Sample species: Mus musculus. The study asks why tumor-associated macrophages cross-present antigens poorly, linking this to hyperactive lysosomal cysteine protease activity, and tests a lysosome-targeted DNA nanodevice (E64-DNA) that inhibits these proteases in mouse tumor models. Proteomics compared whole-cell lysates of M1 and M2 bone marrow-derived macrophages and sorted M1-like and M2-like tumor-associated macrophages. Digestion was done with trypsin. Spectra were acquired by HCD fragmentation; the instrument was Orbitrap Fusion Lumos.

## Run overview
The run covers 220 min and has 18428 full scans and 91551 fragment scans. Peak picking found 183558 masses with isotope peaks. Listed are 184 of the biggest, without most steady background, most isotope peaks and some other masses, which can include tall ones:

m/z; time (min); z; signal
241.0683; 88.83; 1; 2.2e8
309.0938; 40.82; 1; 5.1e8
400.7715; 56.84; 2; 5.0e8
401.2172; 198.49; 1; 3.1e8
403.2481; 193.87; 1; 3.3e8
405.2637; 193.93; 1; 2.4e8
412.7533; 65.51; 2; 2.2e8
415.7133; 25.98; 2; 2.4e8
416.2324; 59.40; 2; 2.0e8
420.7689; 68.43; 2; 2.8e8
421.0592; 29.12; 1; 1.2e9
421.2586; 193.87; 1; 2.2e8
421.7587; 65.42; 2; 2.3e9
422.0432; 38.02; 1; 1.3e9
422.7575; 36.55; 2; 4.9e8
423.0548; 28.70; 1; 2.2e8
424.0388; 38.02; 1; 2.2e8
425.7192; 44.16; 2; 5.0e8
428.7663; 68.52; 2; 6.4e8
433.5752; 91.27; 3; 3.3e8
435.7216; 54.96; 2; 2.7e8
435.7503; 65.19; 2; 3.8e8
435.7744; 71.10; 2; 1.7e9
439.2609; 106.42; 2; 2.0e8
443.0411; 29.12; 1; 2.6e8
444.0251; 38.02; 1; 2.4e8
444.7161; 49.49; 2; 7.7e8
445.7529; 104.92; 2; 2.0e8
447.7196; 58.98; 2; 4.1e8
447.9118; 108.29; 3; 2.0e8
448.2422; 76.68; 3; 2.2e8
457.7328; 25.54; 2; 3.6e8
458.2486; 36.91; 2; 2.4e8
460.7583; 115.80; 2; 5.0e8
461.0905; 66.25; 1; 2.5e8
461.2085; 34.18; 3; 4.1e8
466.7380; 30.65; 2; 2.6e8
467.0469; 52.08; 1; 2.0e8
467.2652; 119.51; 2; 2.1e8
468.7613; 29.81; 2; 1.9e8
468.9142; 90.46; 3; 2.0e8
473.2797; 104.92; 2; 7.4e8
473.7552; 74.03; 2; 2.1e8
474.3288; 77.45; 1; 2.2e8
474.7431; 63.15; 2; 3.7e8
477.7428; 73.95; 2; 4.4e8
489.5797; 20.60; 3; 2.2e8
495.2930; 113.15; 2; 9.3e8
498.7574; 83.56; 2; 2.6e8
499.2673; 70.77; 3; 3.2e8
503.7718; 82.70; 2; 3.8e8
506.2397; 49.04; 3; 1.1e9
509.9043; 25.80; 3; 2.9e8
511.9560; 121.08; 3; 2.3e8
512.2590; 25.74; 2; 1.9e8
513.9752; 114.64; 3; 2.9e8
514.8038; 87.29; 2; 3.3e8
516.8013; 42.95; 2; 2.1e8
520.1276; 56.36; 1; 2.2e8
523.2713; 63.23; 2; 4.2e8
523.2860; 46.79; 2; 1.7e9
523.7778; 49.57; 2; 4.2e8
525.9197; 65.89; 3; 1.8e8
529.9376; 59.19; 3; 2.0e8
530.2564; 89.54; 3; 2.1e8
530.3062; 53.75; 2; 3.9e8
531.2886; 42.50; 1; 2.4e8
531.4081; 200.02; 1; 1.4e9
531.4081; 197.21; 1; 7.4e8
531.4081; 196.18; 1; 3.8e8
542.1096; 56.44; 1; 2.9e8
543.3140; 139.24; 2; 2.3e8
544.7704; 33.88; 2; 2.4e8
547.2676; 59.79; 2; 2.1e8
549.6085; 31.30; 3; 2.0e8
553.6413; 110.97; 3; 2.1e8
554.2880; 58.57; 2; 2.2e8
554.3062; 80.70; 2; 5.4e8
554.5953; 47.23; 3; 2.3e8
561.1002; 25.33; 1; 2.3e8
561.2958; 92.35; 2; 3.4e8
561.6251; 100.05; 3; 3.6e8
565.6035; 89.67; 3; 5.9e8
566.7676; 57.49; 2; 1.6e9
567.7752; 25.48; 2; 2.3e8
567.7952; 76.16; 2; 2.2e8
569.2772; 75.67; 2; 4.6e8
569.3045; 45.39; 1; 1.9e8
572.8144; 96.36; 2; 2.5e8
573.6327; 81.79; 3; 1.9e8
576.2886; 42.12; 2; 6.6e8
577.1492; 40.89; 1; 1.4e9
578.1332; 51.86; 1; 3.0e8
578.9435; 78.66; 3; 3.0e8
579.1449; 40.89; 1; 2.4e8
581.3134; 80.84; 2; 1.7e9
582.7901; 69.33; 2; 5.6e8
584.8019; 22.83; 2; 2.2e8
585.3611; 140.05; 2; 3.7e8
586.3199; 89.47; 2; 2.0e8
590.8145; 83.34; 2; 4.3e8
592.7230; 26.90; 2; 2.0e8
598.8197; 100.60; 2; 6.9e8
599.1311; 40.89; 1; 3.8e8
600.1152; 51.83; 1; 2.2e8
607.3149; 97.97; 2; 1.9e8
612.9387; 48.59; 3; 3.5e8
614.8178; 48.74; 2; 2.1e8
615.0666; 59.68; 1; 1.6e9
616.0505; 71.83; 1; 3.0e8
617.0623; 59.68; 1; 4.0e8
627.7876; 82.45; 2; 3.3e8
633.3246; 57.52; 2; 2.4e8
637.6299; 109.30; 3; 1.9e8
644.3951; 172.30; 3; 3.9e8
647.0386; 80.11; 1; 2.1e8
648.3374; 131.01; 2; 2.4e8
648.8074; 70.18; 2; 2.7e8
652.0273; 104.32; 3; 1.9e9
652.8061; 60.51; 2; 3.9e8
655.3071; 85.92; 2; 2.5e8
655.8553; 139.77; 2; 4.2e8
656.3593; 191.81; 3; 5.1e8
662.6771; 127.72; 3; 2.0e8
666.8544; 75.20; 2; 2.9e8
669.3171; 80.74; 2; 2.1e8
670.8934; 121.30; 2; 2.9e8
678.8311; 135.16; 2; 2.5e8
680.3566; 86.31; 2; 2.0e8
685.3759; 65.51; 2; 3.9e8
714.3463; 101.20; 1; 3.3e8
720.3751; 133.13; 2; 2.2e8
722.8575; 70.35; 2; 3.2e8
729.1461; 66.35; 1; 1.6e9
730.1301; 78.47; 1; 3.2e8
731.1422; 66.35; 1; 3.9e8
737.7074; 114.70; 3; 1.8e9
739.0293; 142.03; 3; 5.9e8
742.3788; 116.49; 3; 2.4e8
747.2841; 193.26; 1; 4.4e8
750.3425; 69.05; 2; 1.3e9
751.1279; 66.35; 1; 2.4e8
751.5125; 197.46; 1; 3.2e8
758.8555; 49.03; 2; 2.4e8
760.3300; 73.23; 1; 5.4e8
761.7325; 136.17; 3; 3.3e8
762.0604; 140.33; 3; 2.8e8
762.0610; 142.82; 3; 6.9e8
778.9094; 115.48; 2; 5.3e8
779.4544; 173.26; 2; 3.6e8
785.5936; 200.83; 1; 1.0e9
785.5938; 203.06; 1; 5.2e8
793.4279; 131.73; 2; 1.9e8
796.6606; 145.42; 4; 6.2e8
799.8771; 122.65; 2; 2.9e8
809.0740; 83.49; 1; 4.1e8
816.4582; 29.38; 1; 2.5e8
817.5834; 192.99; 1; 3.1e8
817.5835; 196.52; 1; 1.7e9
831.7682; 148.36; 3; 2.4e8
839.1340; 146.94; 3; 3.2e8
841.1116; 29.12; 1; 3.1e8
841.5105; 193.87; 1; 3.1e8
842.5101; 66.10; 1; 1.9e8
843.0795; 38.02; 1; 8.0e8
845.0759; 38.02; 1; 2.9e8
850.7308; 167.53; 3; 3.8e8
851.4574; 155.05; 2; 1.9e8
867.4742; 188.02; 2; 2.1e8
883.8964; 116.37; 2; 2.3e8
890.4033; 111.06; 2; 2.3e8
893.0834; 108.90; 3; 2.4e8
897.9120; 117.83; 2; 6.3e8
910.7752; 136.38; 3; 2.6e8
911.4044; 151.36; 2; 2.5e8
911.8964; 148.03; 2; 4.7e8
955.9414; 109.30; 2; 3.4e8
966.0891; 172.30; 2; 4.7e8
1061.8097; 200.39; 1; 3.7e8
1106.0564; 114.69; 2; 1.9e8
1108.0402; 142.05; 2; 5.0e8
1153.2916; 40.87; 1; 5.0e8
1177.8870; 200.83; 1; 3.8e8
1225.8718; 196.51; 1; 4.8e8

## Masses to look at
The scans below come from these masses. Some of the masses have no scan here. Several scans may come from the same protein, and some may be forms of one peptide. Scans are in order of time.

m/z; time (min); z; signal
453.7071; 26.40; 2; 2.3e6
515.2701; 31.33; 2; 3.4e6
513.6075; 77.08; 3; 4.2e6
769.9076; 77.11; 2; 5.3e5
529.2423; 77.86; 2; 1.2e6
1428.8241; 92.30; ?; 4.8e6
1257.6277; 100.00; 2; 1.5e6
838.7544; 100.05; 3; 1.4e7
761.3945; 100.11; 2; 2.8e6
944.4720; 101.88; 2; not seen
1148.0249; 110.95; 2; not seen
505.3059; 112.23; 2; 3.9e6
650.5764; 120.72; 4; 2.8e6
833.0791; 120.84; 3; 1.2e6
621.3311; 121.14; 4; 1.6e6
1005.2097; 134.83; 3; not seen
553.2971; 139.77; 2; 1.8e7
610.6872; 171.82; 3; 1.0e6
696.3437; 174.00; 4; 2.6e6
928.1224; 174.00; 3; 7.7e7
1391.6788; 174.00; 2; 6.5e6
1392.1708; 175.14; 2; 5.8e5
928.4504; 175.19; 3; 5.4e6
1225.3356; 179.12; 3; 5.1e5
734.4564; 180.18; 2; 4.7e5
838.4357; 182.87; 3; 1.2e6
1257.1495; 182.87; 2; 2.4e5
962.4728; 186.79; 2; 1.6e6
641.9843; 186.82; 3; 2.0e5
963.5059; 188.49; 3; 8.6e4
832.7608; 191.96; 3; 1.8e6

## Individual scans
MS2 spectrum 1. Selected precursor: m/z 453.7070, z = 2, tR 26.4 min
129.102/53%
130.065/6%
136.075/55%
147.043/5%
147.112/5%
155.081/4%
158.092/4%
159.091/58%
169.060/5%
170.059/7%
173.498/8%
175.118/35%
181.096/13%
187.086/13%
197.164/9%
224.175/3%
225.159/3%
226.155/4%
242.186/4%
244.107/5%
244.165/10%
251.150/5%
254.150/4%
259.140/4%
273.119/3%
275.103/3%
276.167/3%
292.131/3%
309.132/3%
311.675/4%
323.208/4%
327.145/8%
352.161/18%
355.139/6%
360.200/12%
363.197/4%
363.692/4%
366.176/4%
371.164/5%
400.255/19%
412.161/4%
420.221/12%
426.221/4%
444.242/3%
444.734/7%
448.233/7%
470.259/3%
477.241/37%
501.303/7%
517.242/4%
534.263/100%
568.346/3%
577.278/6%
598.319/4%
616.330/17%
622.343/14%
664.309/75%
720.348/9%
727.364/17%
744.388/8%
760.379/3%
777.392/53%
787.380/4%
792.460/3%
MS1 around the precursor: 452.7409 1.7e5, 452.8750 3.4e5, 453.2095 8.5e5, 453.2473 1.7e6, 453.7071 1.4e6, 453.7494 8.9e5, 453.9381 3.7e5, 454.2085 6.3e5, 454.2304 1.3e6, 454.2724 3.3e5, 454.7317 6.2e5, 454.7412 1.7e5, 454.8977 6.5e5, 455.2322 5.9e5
Candidate peptides:
1. EGWGGGSTR, probability 99%
Peaks accounted for:
175.12	y1
276.17	y2
363.20	y3
420.22	y4
477.24	y5
534.26	y6
720.35	y7
158.09	y1-NH3
259.14	y2-NH3
517.24	y6-NH3
352.16	y7-NH3++
169.06	b2-H2O
355.14	b3-H2O
412.16	b4-H2O
159.09	immonium W
Apparently also in the isolation window: YQDTPGVK/2 at m/z 454.23, with y1 147.11, b2 292.13, y4 400.26, y5 501.30, y6 616.33, y7 744.39

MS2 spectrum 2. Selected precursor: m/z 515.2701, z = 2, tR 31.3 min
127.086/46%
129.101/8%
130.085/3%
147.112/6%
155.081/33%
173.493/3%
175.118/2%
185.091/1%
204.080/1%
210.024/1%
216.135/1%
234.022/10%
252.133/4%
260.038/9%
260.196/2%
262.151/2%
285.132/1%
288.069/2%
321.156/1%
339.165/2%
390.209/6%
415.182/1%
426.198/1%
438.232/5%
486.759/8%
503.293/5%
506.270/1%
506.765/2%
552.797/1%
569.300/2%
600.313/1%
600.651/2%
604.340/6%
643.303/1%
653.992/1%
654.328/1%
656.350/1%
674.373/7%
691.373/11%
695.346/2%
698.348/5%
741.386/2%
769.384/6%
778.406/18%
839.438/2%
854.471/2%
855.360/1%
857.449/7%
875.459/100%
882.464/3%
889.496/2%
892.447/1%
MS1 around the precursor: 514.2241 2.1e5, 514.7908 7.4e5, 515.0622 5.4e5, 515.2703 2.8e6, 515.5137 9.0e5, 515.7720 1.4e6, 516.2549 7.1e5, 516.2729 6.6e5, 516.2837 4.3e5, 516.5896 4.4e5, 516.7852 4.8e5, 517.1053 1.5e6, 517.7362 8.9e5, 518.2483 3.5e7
Candidate peptides:
1. GPPSSTLGASR, probability 99%
Peaks accounted for:
175.12	y1
262.15	y2
390.21	y4
503.29	y5
604.34	y6
691.37	y7
778.41	y8
875.46	y9
438.23	y9++
486.76	y10++
155.08	b2
252.13	b3
339.17	b4
426.20	b5
857.45	y9-H2O
321.16	b4-H2O
127.09	a2
185.09	int. PS

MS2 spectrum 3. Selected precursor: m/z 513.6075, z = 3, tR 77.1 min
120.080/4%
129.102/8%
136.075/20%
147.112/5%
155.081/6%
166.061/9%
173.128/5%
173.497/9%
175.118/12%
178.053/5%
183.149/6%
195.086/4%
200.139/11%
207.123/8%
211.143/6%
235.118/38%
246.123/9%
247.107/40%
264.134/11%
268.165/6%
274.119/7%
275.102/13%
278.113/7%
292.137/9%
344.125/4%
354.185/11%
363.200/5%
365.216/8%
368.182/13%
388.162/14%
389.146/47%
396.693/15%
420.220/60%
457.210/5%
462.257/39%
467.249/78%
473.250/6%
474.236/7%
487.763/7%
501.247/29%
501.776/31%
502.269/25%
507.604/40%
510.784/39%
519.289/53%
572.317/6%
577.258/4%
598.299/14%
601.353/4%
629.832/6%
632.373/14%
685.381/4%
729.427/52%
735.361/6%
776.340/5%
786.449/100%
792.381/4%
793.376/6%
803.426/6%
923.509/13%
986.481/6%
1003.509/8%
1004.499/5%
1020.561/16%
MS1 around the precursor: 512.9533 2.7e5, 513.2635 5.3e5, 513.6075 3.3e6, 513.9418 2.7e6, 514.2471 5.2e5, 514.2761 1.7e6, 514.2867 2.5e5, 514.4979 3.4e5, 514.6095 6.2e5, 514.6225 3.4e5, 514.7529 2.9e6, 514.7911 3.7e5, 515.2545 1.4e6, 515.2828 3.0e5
Candidate peptides:
1. QYNIPHGPIVGSTR, probability 99%
Peaks accounted for:
175.12	y1
363.20	y3
420.22	y4
519.29	y5
632.37	y6
729.43	y7
365.22	y7++
786.45	y8
923.51	y9
462.26	y9++
1020.56	y10
510.78	y10++
501.78	y10-H2O++
274.12	b2-H2O
275.10	b2-NH3
388.16	b3-H2O
389.15	b3-NH3
501.25	b4-H2O
598.30	b5-H2O
735.36	b6-H2O
368.18	b6-H2O++
792.38	b7-H2O
396.69	b7-H2O++
1003.51	b9-NH3
264.13	a2
507.60	precursor-H2O+++
155.08	int. GP
183.15	int. IP-CO
195.09	int. HG
207.12	int. PH-CO
211.14	int. IP
235.12	int. PH
268.17	int. GPI
278.11	int. YN
136.08	immonium Y

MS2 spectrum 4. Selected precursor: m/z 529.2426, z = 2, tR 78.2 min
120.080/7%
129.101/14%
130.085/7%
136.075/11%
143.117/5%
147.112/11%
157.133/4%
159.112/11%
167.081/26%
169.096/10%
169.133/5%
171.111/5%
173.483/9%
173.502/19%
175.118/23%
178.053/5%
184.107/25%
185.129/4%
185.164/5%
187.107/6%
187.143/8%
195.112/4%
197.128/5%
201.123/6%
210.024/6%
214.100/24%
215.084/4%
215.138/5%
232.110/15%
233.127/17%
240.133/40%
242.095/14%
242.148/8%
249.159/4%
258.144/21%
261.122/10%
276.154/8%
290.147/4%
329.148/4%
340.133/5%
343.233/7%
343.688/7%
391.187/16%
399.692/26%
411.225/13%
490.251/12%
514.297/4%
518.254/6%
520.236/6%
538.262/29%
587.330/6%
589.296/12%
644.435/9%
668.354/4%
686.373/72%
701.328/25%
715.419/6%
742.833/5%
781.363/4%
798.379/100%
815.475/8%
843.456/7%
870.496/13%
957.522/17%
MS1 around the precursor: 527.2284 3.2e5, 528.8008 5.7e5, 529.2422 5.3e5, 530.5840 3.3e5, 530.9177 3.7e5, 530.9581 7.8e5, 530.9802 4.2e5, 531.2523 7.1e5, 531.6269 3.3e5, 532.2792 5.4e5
Candidate peptides:
1. QMPYFTDR, probability 99%
Peaks accounted for:
175.12	y1
290.15	y2
391.19	y3
538.26	y4
701.33	y5
798.38	y6
399.69	y6++
261.12	y4-NH3++
781.36	y6-NH3
242.10	b2-H2O
340.13	b3-NH3
232.11	a2
520.24	precursor-H2O++
120.08	immonium F
136.08	immonium Y
Apparently also in the isolation window: VSALPVVDEK/2 at m/z 528.80, with y1 147.11, b2 187.11, b3 258.14, y2 276.15, y4 490.25, y6 686.37, y8 870.50, y9 957.52

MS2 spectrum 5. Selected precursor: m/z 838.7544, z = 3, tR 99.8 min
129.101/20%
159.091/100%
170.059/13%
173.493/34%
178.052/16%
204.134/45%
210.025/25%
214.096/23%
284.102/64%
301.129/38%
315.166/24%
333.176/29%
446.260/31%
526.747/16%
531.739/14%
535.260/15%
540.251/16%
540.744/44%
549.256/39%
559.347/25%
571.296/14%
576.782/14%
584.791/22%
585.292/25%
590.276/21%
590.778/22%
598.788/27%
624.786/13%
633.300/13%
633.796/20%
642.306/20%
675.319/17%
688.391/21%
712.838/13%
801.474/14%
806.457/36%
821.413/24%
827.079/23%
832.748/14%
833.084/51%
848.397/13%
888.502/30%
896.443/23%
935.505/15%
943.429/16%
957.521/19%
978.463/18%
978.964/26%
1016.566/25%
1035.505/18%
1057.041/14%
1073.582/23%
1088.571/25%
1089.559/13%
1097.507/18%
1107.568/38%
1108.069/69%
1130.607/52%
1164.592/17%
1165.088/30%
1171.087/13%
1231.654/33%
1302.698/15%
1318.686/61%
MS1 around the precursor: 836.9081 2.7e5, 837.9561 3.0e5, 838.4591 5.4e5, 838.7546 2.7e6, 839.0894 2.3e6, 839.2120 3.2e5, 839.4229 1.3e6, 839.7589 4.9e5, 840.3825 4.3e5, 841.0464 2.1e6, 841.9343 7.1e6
Candidate peptides:
1. WNTEDKVSHVSTGGGASLELLEGK, probability 99%
Peaks accounted for:
204.13	y2
333.18	y3
446.26	y4
559.35	y5
688.39	y6
801.47	y7
888.50	y8
1016.57	y10
1073.58	y11
1130.61	y12
1231.65	y13
1318.69	y14
1057.04	y21++
1107.57	y22++
1164.59	y23++
301.13	b2
1097.51	b9
549.26	b9++
598.79	b10++
642.31	b11++
978.46	b19++
129.10	y1-H2O
315.17	y3-H2O
284.10	b2-NH3
943.43	b8-NH3
540.25	b9-H2O++
540.74	b9-NH3++
590.28	b10-NH3++
633.30	b11-H2O++
633.80	b11-NH3++
712.84	b13-NH3++
848.40	b17-H2O++
832.75	precursor-H2O+++
833.08	precursor-NH3+++
159.09	immonium W
590.78	b10-NH3++ isotope
978.96	b19++ isotope
1108.07	y22++ isotope
1165.09	y23++ isotope

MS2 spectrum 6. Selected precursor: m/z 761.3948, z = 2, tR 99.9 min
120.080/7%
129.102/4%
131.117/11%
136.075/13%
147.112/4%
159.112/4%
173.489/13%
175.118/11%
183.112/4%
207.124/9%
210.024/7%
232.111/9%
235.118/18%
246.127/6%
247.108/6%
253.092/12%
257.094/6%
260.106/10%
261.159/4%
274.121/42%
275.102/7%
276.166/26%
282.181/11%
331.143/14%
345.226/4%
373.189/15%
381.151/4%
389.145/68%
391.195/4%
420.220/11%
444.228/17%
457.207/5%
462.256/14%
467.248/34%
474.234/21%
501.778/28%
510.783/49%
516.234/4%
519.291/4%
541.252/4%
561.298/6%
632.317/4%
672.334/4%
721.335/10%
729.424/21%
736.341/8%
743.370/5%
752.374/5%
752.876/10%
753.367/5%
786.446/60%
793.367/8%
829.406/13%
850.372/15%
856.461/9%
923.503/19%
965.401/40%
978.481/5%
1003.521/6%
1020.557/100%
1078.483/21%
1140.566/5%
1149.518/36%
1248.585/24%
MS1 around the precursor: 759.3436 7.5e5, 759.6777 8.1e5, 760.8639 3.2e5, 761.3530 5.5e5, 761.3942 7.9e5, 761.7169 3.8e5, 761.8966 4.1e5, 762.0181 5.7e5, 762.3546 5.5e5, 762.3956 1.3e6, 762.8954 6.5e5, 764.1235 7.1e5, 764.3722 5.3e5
Against scan 3, the neutral mass is about 17.03 Da lighter. The peaks in common include scan 3's y4, y5, y7, y8, y9, y9++, y10 and y10++.
Candidate peptides:
1. [Gln->pyro-Glu]-QYNIPHGPIVGSTR, probability 99%
Peaks accounted for:
175.12	y1
276.17	y2
420.22	y4
519.29	y5
729.42	y7
786.45	y8
923.50	y9
462.26	y9++
1020.56	y10
510.78	y10++
275.10	b2
389.15	b3
736.34	b6
793.37	b7
501.78	y10-H2O++
257.09	b2-H2O
247.11	a2
752.88	precursor-NH3++
207.12	int. PH-CO
235.12	int. PH
391.20	int. YNI
136.08	immonium Y

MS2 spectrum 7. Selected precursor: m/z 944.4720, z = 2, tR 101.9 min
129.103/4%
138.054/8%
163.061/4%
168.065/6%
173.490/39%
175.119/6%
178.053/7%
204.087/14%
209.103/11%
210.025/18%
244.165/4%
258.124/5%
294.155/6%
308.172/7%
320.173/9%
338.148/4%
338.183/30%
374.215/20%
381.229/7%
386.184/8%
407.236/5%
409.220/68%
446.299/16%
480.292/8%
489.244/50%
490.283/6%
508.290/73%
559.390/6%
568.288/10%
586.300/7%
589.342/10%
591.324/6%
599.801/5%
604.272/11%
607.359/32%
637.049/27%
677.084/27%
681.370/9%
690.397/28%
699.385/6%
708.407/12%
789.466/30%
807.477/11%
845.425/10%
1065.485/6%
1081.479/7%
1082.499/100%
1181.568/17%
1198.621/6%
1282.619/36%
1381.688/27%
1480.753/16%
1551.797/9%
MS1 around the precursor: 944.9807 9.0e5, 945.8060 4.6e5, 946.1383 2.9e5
Candidate peptides: unidentified

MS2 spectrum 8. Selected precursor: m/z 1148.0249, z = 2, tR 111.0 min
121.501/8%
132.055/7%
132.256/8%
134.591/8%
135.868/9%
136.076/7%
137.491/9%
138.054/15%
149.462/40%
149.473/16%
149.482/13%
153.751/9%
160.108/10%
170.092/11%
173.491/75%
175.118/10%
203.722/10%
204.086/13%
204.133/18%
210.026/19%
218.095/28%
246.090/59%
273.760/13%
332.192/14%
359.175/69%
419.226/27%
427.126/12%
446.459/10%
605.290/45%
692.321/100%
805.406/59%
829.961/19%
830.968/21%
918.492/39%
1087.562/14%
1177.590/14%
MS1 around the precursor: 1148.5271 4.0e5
Candidate peptides:
1. NMLIDC[Carbamidomethyl]ENQC[Carbamidomethyl]VIISGESGAGK, probability 99%
Peaks accounted for:
204.13	y2
332.19	y4
419.23	y5
605.29	y7
692.32	y8
805.41	y9
918.49	y10
1177.59	y12
246.09	b2
359.18	b3
218.10	a2

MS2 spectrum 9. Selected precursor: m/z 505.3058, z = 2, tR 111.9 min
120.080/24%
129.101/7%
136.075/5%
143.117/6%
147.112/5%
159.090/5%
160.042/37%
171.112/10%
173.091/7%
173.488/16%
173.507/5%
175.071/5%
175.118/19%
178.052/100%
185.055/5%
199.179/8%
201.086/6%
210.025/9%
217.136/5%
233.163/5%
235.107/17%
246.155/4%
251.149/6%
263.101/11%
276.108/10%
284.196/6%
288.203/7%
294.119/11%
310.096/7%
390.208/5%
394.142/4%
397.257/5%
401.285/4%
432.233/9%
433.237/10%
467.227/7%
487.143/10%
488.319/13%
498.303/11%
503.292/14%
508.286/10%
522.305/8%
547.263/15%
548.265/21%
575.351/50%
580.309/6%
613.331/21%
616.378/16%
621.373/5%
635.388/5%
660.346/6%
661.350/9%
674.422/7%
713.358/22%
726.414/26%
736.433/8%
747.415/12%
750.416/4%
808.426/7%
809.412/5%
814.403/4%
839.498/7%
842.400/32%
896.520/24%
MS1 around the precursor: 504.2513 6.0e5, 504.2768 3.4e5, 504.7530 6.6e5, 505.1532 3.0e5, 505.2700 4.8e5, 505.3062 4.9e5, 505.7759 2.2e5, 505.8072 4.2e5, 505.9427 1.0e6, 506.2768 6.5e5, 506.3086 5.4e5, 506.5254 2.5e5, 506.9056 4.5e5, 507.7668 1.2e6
Candidate peptides:
1. LGLLDTHLK, probability 99%
Peaks accounted for:
147.11	y1
397.26	y3
498.30	y4
613.33	y5
726.41	y6
839.50	y7
896.52	y8
171.11	b2
284.20	b3
750.42	b7
129.10	y1-H2O
143.12	a2

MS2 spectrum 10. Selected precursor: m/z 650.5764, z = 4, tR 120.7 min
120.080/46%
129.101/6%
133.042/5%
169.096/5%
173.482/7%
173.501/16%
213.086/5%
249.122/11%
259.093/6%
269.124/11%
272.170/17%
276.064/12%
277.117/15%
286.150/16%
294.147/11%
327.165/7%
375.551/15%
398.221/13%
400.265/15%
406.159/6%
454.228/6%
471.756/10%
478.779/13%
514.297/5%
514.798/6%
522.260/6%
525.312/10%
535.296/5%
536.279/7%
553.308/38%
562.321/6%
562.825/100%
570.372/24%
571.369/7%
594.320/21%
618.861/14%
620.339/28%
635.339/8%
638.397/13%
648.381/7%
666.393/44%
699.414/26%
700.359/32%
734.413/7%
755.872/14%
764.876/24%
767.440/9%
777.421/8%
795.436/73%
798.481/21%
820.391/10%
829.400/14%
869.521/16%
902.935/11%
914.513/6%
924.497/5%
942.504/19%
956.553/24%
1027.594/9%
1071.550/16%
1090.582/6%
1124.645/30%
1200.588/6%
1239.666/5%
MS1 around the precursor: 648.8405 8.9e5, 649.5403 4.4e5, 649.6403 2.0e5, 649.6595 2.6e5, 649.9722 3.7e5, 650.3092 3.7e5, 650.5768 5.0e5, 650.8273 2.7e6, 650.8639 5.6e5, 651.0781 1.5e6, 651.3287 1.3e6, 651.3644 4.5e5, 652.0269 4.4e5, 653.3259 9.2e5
Candidate peptides:
1. ERPGLIEFEEC[Carbamidomethyl]DPASAVEGIKPR, probability 99%
Peaks accounted for:
272.17	y2
400.27	y3
570.37	y5
699.41	y6
798.48	y7
869.52	y8
956.55	y9
478.78	y9++
1027.59	y10
514.30	y10++
1124.65	y11
562.83	y11++
375.55	y11+++
1239.67	y12
620.34	y12++
700.36	y13++
764.88	y14++
829.40	y15++
902.94	y16++
286.15	b2
553.31	b5
666.39	b6
795.44	b7
398.22	b7++
942.50	b8
471.76	b8++
1071.55	b9
536.28	b9++
1200.59	b10
755.87	y14-H2O++
820.39	y15-H2O++
269.12	b2-NH3
535.30	b5-H2O
648.38	b6-H2O
777.42	b7-H2O
924.50	b8-H2O
525.31	a5
638.40	a6
767.44	a7
914.51	a8
169.10	int. PA
213.09	int. DP
249.12	int. EF-CO
259.09	int. EE
276.06	int. C[Carbamidomethyl]D
277.12	int. EF
327.17	int. PASA
406.16	int. EFE
120.08	immonium F
133.04	immonium C(cam)
514.80	y10++ isotope

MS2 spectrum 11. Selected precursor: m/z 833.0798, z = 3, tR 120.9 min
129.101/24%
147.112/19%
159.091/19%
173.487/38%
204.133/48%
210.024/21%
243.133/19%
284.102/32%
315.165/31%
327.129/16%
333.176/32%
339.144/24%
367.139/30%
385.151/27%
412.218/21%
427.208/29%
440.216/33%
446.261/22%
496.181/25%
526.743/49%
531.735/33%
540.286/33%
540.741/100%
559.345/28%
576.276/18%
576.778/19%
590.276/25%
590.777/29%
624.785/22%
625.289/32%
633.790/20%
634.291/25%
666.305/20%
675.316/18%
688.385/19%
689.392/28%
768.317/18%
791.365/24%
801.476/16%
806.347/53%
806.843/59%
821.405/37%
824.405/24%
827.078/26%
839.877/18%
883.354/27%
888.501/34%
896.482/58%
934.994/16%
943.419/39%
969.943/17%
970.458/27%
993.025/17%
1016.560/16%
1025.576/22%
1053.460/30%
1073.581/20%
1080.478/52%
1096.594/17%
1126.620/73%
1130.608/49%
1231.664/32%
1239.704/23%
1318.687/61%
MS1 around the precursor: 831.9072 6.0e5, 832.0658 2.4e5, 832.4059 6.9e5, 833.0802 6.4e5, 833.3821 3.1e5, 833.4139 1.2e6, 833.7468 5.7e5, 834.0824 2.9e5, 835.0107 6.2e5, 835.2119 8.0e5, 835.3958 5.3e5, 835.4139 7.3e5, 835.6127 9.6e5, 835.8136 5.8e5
Compared with scan 5, the neutral mass is about 17.02 Da lighter. The peaks in common include that scan's y6, y7, y8, y10, y11, y12, y13 and y14. Shifted by that mass, divided by the ion's charge: scan 5's b2 to 284.10, b9 to 1080.48, b9++ to 540.74, b10++ to 590.28, b11++ to 633.79.
Candidate peptides:
1. WN[Ammonia-loss]TEDKVSHVSTGGGASLELLEGK, probability 70%
Peaks accounted for:
147.11	y1
204.13	y2
333.18	y3
446.26	y4
559.35	y5
688.39	y6
801.48	y7
888.50	y8
1016.56	y10
1073.58	y11
1130.61	y12
1231.66	y13
1318.69	y14
934.99	y19++
284.10	b2
385.15	b3
943.42	b8
1080.48	b9
540.74	b9++
590.28	b10++
633.79	b11++
969.94	b19++
129.10	y1-H2O
315.17	y3-H2O
367.14	b3-H2O
496.18	b4-H2O
531.74	b9-H2O++
624.79	b11-H2O++
675.32	b12-H2O++
839.88	b17-H2O++
827.08	precursor-H2O+++
243.13	int. LE
159.09	immonium W
590.78	b10++ isotope
625.29	b11-H2O++ isotope
634.29	b11++ isotope

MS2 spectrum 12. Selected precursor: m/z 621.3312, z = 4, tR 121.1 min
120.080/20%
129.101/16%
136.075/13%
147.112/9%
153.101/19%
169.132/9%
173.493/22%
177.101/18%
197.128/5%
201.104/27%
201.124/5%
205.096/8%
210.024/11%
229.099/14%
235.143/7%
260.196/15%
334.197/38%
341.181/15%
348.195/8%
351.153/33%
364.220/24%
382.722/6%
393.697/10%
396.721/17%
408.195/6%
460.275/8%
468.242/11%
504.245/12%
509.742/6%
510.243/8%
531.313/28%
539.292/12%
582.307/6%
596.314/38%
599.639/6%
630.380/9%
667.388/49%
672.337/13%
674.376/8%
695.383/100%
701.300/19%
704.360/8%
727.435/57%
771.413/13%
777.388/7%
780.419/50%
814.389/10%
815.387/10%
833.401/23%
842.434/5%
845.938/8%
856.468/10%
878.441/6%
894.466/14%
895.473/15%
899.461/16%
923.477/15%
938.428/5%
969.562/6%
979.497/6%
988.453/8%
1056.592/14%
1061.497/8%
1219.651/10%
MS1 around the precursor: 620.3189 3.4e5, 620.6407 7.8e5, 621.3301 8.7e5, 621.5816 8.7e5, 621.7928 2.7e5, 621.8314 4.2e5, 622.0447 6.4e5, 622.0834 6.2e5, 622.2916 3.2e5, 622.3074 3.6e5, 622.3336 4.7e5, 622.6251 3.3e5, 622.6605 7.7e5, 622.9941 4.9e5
Candidate peptides:
1. LGRPDGVPMPDKYSLEPVAAELK, probability 99%
Peaks accounted for:
147.11	y1
260.20	y2
460.28	y4
531.31	y5
630.38	y6
727.44	y7
364.22	y7++
856.47	y8
969.56	y9
1056.59	y10
1219.65	y11
674.38	y12++
780.42	y14++
845.94	y15++
894.47	y16++
539.29	b5
596.31	b6
695.38	b7
348.20	b7++
396.72	b8++
923.48	b9
878.44	b16++
129.10	y1-H2O
153.10	b2-H2O
667.39	a7
169.13	int. VP-CO
197.13	int. VP
201.10	int. PM-CO
201.12	int. SL
229.10	int. PM
341.18	int. PDK
468.24	int. PVAAE
504.25	int. PDKY
704.36	int. PDKYSL
136.08	immonium Y

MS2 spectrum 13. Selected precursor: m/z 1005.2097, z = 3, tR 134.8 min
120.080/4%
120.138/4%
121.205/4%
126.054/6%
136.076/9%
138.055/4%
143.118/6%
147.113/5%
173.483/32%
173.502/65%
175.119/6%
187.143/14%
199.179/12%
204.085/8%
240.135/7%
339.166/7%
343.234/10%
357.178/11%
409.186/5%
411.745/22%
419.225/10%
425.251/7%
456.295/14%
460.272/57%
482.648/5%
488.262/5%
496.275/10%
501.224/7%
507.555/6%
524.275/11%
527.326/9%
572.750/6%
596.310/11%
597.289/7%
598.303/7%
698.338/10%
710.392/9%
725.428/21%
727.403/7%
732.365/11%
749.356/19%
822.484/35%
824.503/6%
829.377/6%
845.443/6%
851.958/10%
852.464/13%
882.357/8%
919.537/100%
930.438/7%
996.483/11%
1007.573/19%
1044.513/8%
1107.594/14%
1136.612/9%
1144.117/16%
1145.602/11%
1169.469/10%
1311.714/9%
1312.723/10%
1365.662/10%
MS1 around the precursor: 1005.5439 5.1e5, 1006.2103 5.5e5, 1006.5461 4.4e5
Candidate peptides:
1. LSGINEIPRPFSPPVTSNTSPPPTAPLAR, probability 90%
Peaks accounted for:
175.12	y1
456.30	y4
527.33	y5
725.43	y7
822.48	y8
411.75	y8++
919.54	y9
460.27	y9++
851.96	y17++
1144.12	y22++
727.40	b7
1311.71	b12
240.14	b3-H2O
596.31	b6-H2O
597.29	b6-NH3
339.17	int. INE-H2O
357.18	int. INE
488.26	int. RPFS
120.08	immonium F
852.46	y17++ isotope
1312.72	b12 isotope

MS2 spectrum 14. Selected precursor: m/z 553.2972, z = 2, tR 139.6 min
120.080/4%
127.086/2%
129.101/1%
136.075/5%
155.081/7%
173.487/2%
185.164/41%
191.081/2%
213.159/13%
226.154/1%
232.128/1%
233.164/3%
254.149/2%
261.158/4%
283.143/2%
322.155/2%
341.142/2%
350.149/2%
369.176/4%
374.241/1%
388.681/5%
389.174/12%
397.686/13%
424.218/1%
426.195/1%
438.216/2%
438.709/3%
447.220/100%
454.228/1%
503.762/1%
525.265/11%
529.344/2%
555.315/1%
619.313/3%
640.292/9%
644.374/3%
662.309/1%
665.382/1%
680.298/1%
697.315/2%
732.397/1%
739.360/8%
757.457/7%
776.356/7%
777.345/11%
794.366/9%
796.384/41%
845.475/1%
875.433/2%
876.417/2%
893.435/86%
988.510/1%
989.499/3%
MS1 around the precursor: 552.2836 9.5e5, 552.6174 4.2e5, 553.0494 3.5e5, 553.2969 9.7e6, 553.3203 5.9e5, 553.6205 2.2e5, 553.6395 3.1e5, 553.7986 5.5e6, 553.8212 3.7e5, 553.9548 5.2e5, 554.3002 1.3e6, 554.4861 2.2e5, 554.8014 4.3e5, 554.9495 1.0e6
Candidate peptides: not identified

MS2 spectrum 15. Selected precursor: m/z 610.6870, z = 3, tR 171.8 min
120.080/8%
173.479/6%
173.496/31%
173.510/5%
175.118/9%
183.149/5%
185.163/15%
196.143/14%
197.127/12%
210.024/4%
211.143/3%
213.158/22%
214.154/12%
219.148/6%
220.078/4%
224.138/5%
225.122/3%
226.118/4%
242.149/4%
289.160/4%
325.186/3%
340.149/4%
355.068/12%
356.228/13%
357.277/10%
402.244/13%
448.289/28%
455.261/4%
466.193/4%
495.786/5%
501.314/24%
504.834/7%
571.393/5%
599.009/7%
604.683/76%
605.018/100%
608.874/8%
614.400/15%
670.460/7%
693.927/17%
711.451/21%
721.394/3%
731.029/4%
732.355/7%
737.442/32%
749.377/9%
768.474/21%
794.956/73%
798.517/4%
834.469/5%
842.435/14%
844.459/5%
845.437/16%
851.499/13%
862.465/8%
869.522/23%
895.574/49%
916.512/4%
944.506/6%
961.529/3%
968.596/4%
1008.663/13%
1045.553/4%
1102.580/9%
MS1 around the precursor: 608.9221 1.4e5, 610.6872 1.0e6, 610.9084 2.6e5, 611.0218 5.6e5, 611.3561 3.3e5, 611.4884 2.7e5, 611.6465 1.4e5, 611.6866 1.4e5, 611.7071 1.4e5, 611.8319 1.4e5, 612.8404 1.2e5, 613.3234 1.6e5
Candidate peptides: unassigned

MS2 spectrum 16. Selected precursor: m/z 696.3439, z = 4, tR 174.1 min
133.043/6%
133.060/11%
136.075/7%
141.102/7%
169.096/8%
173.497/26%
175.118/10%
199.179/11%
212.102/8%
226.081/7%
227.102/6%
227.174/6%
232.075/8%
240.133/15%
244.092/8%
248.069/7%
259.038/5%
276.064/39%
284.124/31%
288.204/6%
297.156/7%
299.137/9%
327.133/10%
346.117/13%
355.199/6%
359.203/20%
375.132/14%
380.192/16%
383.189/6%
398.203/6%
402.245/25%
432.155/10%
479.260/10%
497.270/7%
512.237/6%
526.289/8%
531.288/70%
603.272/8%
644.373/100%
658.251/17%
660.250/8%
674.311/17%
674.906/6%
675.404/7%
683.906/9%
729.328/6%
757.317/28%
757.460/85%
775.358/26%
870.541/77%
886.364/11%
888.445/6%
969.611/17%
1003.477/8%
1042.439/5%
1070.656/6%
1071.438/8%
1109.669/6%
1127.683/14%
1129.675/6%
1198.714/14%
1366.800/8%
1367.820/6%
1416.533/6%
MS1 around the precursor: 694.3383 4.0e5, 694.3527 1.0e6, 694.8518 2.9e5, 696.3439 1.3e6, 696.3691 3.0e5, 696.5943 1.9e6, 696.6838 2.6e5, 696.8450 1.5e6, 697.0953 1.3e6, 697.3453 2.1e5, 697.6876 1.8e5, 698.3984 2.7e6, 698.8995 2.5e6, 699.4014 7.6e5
Candidate peptides:
1. DC[Carbamidomethyl]VGPEVENAC[Carbamidomethyl]ANPAAGTVILLENLR, probability 99%
Peaks accounted for:
175.12	y1
288.20	y2
402.25	y3
531.29	y4
644.37	y5
757.46	y6
870.54	y7
969.61	y8
1070.66	y9
1127.68	y10
1198.71	y11
1366.80	y13
683.91	y13++
276.06	b2
375.13	b3
432.16	b4
658.25	b6
757.32	b7
886.36	b8
1071.44	b10
1416.53	b13
1109.67	y10-H2O
674.91	y13-H2O++
248.07	a2
729.33	a7
141.10	int. PA-CO
169.10	int. PA
199.18	int. IL-CO
212.10	int. NP
226.08	int. EN-H2O
227.10	int. PE
227.17	int. IL
232.08	int. AC[Carbamidomethyl]
240.13	int. PAA
244.09	int. EN
284.12	int. GPE
297.16	int. PAAG
346.12	int. NAC[Carbamidomethyl]
383.19	int. VGPE
398.20	int. PAAGT
497.27	int. PAAGTV
133.04	immonium C(cam)
675.40	y13-H2O++ isotope

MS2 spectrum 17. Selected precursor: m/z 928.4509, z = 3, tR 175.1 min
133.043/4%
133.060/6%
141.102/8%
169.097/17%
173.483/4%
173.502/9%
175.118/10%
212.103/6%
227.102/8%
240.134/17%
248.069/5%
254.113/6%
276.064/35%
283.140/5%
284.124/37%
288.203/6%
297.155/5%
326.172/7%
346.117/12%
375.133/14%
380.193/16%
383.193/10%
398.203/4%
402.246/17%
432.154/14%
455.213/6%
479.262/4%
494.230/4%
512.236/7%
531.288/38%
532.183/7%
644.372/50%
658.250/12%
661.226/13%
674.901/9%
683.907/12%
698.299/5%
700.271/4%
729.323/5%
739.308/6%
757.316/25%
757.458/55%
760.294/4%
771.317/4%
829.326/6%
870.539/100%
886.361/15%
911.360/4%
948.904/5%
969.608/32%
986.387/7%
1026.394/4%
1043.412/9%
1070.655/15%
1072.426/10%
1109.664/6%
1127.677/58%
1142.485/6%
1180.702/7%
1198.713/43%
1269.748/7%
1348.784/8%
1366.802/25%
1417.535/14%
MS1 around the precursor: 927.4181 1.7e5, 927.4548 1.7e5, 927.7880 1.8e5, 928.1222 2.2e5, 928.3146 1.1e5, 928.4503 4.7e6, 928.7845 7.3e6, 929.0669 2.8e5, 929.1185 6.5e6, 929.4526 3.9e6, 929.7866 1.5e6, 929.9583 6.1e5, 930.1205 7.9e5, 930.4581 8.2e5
Against scan 16, the neutral mass is about 0.98 Da heavier. Recurring here: scan 16's y6, y7, y8, y9, y10, y11, y13 and y13++. Moved by the same mass: scan 16's b10 to 1072.43, b13 to 1417.54.
Candidate peptides:
1. DC[Carbamidomethyl]VGPEVEN[Deamidated]AC[Carbamidomethyl]ANPAAGTVILLENLR, probability 90%
2. DC[Carbamidomethyl]VGPEVENAC[Carbamidomethyl]AN[Deamidated]PAAGTVILLENLR, probability 5%
Too few site-determining ions to place the modification firmly.
Fragments explained for the first candidate:
175.12	y1
288.20	y2
402.25	y3
531.29	y4
644.37	y5
757.46	y6
870.54	y7
969.61	y8
1070.66	y9
1127.68	y10
1198.71	y11
1269.75	y12
1366.80	y13
683.91	y13++
276.06	b2
375.13	b3
432.15	b4
658.25	b6
757.32	b7
886.36	b8
1072.43	b10
1417.54	b13
1109.66	y10-H2O
1180.70	y11-H2O
1348.78	y13-H2O
674.90	y13-H2O++
739.31	b7-H2O
248.07	a2
729.32	a7
141.10	int. PA-CO
169.10	int. PA
212.10	int. NP
227.10	int. PE
240.13	int. PAA
283.14	int. ANP
284.12	int. GPE
297.16	int. PAAG
326.17	int. PEV
346.12	int. C[Carbamidomethyl]AN
383.19	int. VGPE
398.20	int. PAAGT
455.21	int. PEVE
133.04	immonium C(cam)

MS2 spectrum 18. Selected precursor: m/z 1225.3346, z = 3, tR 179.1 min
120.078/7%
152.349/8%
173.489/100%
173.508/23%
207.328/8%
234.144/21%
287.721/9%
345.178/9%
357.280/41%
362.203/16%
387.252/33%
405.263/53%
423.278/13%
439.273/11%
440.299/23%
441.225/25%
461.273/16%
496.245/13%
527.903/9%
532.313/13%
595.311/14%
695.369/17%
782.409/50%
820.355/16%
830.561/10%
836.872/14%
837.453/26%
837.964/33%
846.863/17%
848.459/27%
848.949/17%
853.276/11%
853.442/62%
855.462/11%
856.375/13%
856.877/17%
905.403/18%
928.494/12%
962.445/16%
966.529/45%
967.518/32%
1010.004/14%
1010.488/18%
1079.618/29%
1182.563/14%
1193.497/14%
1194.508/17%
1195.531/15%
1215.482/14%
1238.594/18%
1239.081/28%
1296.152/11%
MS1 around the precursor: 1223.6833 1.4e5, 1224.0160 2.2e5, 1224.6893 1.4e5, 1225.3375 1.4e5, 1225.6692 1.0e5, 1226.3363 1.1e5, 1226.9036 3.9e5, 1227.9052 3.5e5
Candidate peptides: no reliable match

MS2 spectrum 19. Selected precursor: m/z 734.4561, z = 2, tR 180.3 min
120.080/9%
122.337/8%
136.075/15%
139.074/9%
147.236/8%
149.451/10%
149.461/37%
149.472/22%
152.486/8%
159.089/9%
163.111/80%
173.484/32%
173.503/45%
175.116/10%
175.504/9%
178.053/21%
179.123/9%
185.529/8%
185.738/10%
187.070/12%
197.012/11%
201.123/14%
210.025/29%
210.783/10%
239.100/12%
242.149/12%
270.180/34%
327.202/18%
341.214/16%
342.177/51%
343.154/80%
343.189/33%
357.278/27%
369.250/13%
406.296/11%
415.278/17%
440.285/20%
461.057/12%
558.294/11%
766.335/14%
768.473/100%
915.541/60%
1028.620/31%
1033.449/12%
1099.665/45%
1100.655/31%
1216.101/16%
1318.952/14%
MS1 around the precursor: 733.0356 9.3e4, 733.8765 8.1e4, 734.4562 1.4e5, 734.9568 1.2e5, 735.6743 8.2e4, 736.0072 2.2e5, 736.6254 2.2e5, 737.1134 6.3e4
Candidate peptides:
1. IGVVAIFPVLGNLR, probability 90%
Peaks accounted for:
175.12	y1
768.47	y7
915.54	y8
1028.62	y9
1099.67	y10
270.18	b3
369.25	b4
440.29	b5
327.20	int. GVVA
120.08	immonium F

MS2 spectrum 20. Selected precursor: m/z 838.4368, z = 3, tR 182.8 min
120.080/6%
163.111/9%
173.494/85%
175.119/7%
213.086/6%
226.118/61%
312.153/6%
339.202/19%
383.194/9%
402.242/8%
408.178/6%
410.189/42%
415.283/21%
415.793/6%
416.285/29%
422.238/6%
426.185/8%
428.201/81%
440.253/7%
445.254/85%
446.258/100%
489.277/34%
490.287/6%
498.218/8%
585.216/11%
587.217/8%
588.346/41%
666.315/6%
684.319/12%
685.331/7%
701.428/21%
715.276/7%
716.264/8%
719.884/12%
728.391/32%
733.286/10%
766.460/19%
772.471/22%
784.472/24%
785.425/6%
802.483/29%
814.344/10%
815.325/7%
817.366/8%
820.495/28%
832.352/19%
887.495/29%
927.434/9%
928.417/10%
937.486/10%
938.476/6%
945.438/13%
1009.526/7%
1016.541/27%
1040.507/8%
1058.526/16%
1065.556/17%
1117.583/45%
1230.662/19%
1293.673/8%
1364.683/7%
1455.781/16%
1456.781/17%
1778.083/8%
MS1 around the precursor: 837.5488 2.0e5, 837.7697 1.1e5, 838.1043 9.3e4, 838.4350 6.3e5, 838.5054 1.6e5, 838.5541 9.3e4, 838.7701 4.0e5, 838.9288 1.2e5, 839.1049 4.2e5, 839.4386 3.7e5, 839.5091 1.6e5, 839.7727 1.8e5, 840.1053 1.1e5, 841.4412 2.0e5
Candidate peptides:
1. QSGVDDMVLLPQITEDAIVSNLR, probability 99%
Peaks accounted for:
175.12	y1
402.24	y3
489.28	y4
588.35	y5
701.43	y6
772.47	y7
887.50	y8
1016.54	y9
1117.58	y10
1230.66	y11
1455.78	y13
728.39	y13++
733.29	b7
832.35	b8
945.44	b9
1058.53	b10
719.88	y13-NH3++
585.22	b6-NH3
715.28	b7-H2O
716.26	b7-NH3
814.34	b8-H2O
815.33	b8-NH3
927.43	b9-H2O
928.42	b9-NH3
1040.51	b10-H2O
339.20	int. LPQ
440.25	int. PQIT
684.32	int. PQITED
1456.78	y13 isotope

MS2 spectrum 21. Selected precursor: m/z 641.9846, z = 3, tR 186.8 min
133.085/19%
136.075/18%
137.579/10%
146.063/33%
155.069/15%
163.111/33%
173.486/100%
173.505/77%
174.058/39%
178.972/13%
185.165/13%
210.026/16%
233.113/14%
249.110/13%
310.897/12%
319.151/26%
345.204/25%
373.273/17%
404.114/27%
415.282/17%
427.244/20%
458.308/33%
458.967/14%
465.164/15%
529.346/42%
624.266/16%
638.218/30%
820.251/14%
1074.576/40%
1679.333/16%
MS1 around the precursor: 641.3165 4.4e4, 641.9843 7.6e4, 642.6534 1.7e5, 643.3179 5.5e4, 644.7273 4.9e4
Candidate peptides:
1. [Acetyl]-MDDYAVLSDTELAAVLR, probability 90%
Peaks accounted for:
458.31	y4
529.35	y5
1074.58	y10
174.06	b1
404.11	b3
638.22	b5
146.06	a1
465.16	int. DDYA
136.08	immonium Y

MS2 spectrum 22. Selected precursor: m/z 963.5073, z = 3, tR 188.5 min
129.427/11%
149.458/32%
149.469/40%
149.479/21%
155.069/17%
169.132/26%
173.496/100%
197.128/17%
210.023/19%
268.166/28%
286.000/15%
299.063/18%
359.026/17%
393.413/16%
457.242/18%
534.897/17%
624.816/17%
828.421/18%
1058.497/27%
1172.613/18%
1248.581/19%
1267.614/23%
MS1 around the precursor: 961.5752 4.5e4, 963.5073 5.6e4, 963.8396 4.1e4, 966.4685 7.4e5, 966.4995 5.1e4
Candidate peptides:
1. GPSPVSLGNQDTLPVAIALTESVNAYFK, probability 60%
Peaks accounted for:
457.24	y3
828.42	y7
1058.50	y9

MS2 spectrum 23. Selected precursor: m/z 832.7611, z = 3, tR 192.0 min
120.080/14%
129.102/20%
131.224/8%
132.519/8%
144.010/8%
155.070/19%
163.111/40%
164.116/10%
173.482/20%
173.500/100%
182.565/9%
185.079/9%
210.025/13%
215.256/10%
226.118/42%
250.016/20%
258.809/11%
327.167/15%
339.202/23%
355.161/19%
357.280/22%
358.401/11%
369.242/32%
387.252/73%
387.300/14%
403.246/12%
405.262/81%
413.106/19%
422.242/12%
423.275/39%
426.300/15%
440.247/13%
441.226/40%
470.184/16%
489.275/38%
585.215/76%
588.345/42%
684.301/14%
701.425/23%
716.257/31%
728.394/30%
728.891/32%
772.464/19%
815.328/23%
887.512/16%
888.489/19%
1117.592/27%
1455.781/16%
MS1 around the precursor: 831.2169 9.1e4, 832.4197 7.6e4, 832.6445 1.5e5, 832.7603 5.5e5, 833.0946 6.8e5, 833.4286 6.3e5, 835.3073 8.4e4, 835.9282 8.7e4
Against scan 20, the neutral mass is about 17.03 Da lighter. Recurring here: scan 20's y4, y5, y6, y7, y10, y13 and y13++. Moved by the same mass: that scan's b7 to 716.26, b8 to 815.33.
Candidate peptides:
1. [Gln->pyro-Glu]-QSGVDDMVLLPQITEDAIVSNLR, probability 99%
Peaks accounted for:
489.28	y4
588.35	y5
701.43	y6
772.46	y7
1117.59	y10
1455.78	y13
728.39	y13++
355.16	b4
470.18	b5
585.22	b6
716.26	b7
815.33	b8
327.17	a4
339.20	int. LPQ
440.25	int. PQIT
728.89	y13++ isotope

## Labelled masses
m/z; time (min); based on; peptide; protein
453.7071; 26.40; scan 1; EGWGGGSTR; Myo1f
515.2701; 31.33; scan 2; GPPSSTLGASR; Myo1f
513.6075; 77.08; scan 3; QYNIPHGPIVGSTR; Emd
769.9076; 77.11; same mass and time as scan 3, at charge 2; QYNIPHGPIVGSTR; Emd
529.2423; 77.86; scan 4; QMPYFTDR; Myo1f
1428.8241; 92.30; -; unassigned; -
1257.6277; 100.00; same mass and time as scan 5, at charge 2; WNTEDKVSHVSTGGGASLELLEGK; Pgk1
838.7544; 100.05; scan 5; WNTEDKVSHVSTGGGASLELLEGK; Pgk1
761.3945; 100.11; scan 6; [Gln->pyro-Glu]-QYNIPHGPIVGSTR; Emd
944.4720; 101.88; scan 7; unassigned; -
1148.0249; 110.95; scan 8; NMLIDC[Carbamidomethyl]ENQC[Carbamidomethyl]VIISGESGAGK; Myo1f
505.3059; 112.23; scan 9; LGLLDTHLK; Eef1g
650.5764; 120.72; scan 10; ERPGLIEFEEC[Carbamidomethyl]DPASAVEGIKPR; Fcho2
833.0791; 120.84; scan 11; WN[Ammonia-loss]TEDKVSHVSTGGGASLELLEGK (uncertain); Pgk1, if the peptide is right
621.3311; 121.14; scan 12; LGRPDGVPMPDKYSLEPVAAELK; Pgk1
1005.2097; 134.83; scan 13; LSGINEIPRPFSPPVTSNTSPPPTAPLAR; Fcho2
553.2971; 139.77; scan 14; unassigned; -
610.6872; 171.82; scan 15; unassigned; -
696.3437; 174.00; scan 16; DC[Carbamidomethyl]VGPEVENAC[Carbamidomethyl]ANPAAGTVILLENLR; Pgk1
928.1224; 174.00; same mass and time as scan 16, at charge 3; DC[Carbamidomethyl]VGPEVENAC[Carbamidomethyl]ANPAAGTVILLENLR; Pgk1
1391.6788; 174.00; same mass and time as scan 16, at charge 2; DC[Carbamidomethyl]VGPEVENAC[Carbamidomethyl]ANPAAGTVILLENLR; Pgk1
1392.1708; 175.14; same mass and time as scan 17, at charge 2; DC[Carbamidomethyl]VGPEVEN[Deamidated]AC[Carbamidomethyl]ANPAAGTVILLENLR (site uncertain); Pgk1
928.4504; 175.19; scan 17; DC[Carbamidomethyl]VGPEVEN[Deamidated]AC[Carbamidomethyl]ANPAAGTVILLENLR (site uncertain); Pgk1
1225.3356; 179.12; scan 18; unassigned; -
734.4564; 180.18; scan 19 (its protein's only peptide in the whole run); IGVVAIFPVLGNLR; Interferon-gamma-inducible GTPase Ifgga4 protein (G3UWE2) (rests on one peptide)
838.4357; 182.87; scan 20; QSGVDDMVLLPQITEDAIVSNLR; Myo1f
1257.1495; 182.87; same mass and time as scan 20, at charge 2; QSGVDDMVLLPQITEDAIVSNLR; Myo1f
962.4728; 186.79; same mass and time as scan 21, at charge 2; [Acetyl]-MDDYAVLSDTELAAVLR; Emd
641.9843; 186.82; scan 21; [Acetyl]-MDDYAVLSDTELAAVLR; Emd
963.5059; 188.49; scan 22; GPSPVSLGNQDTLPVAIALTESVNAYFK (uncertain); Fcho2, if the peptide is right
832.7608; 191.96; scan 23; [Gln->pyro-Glu]-QSGVDDMVLLPQITEDAIVSNLR; Myo1f

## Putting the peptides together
- Scans 1, 2, 4, 8, 20 and 23: 5 peptides of Myosin IF (Myo1f, Q8CG29). These scans cover residues 16-38, 62-69, 96-116, 882-890 and 983-993 of its 1098 residues.
- Scans 3, 6 and 21: 2 peptides of Emerin (Emd, O08579). These scans cover residues 1-31 of its 259 residues.
- Scans 5, 12, 16 and 17: 3 peptides of Phosphoglycerate kinase 1 (Pgk1, P09411). These scans cover residues 64-86, 98-123 and 383-406 of its 417 residues. Scan 11 may belong here too.
- Scans 10 and 13: 2 peptides of F-BAR domain only protein 2 (Fcho2, Q3UQN2). These scans cover residues 263-285 and 476-504 of its 809 residues. Scan 22 may belong here too.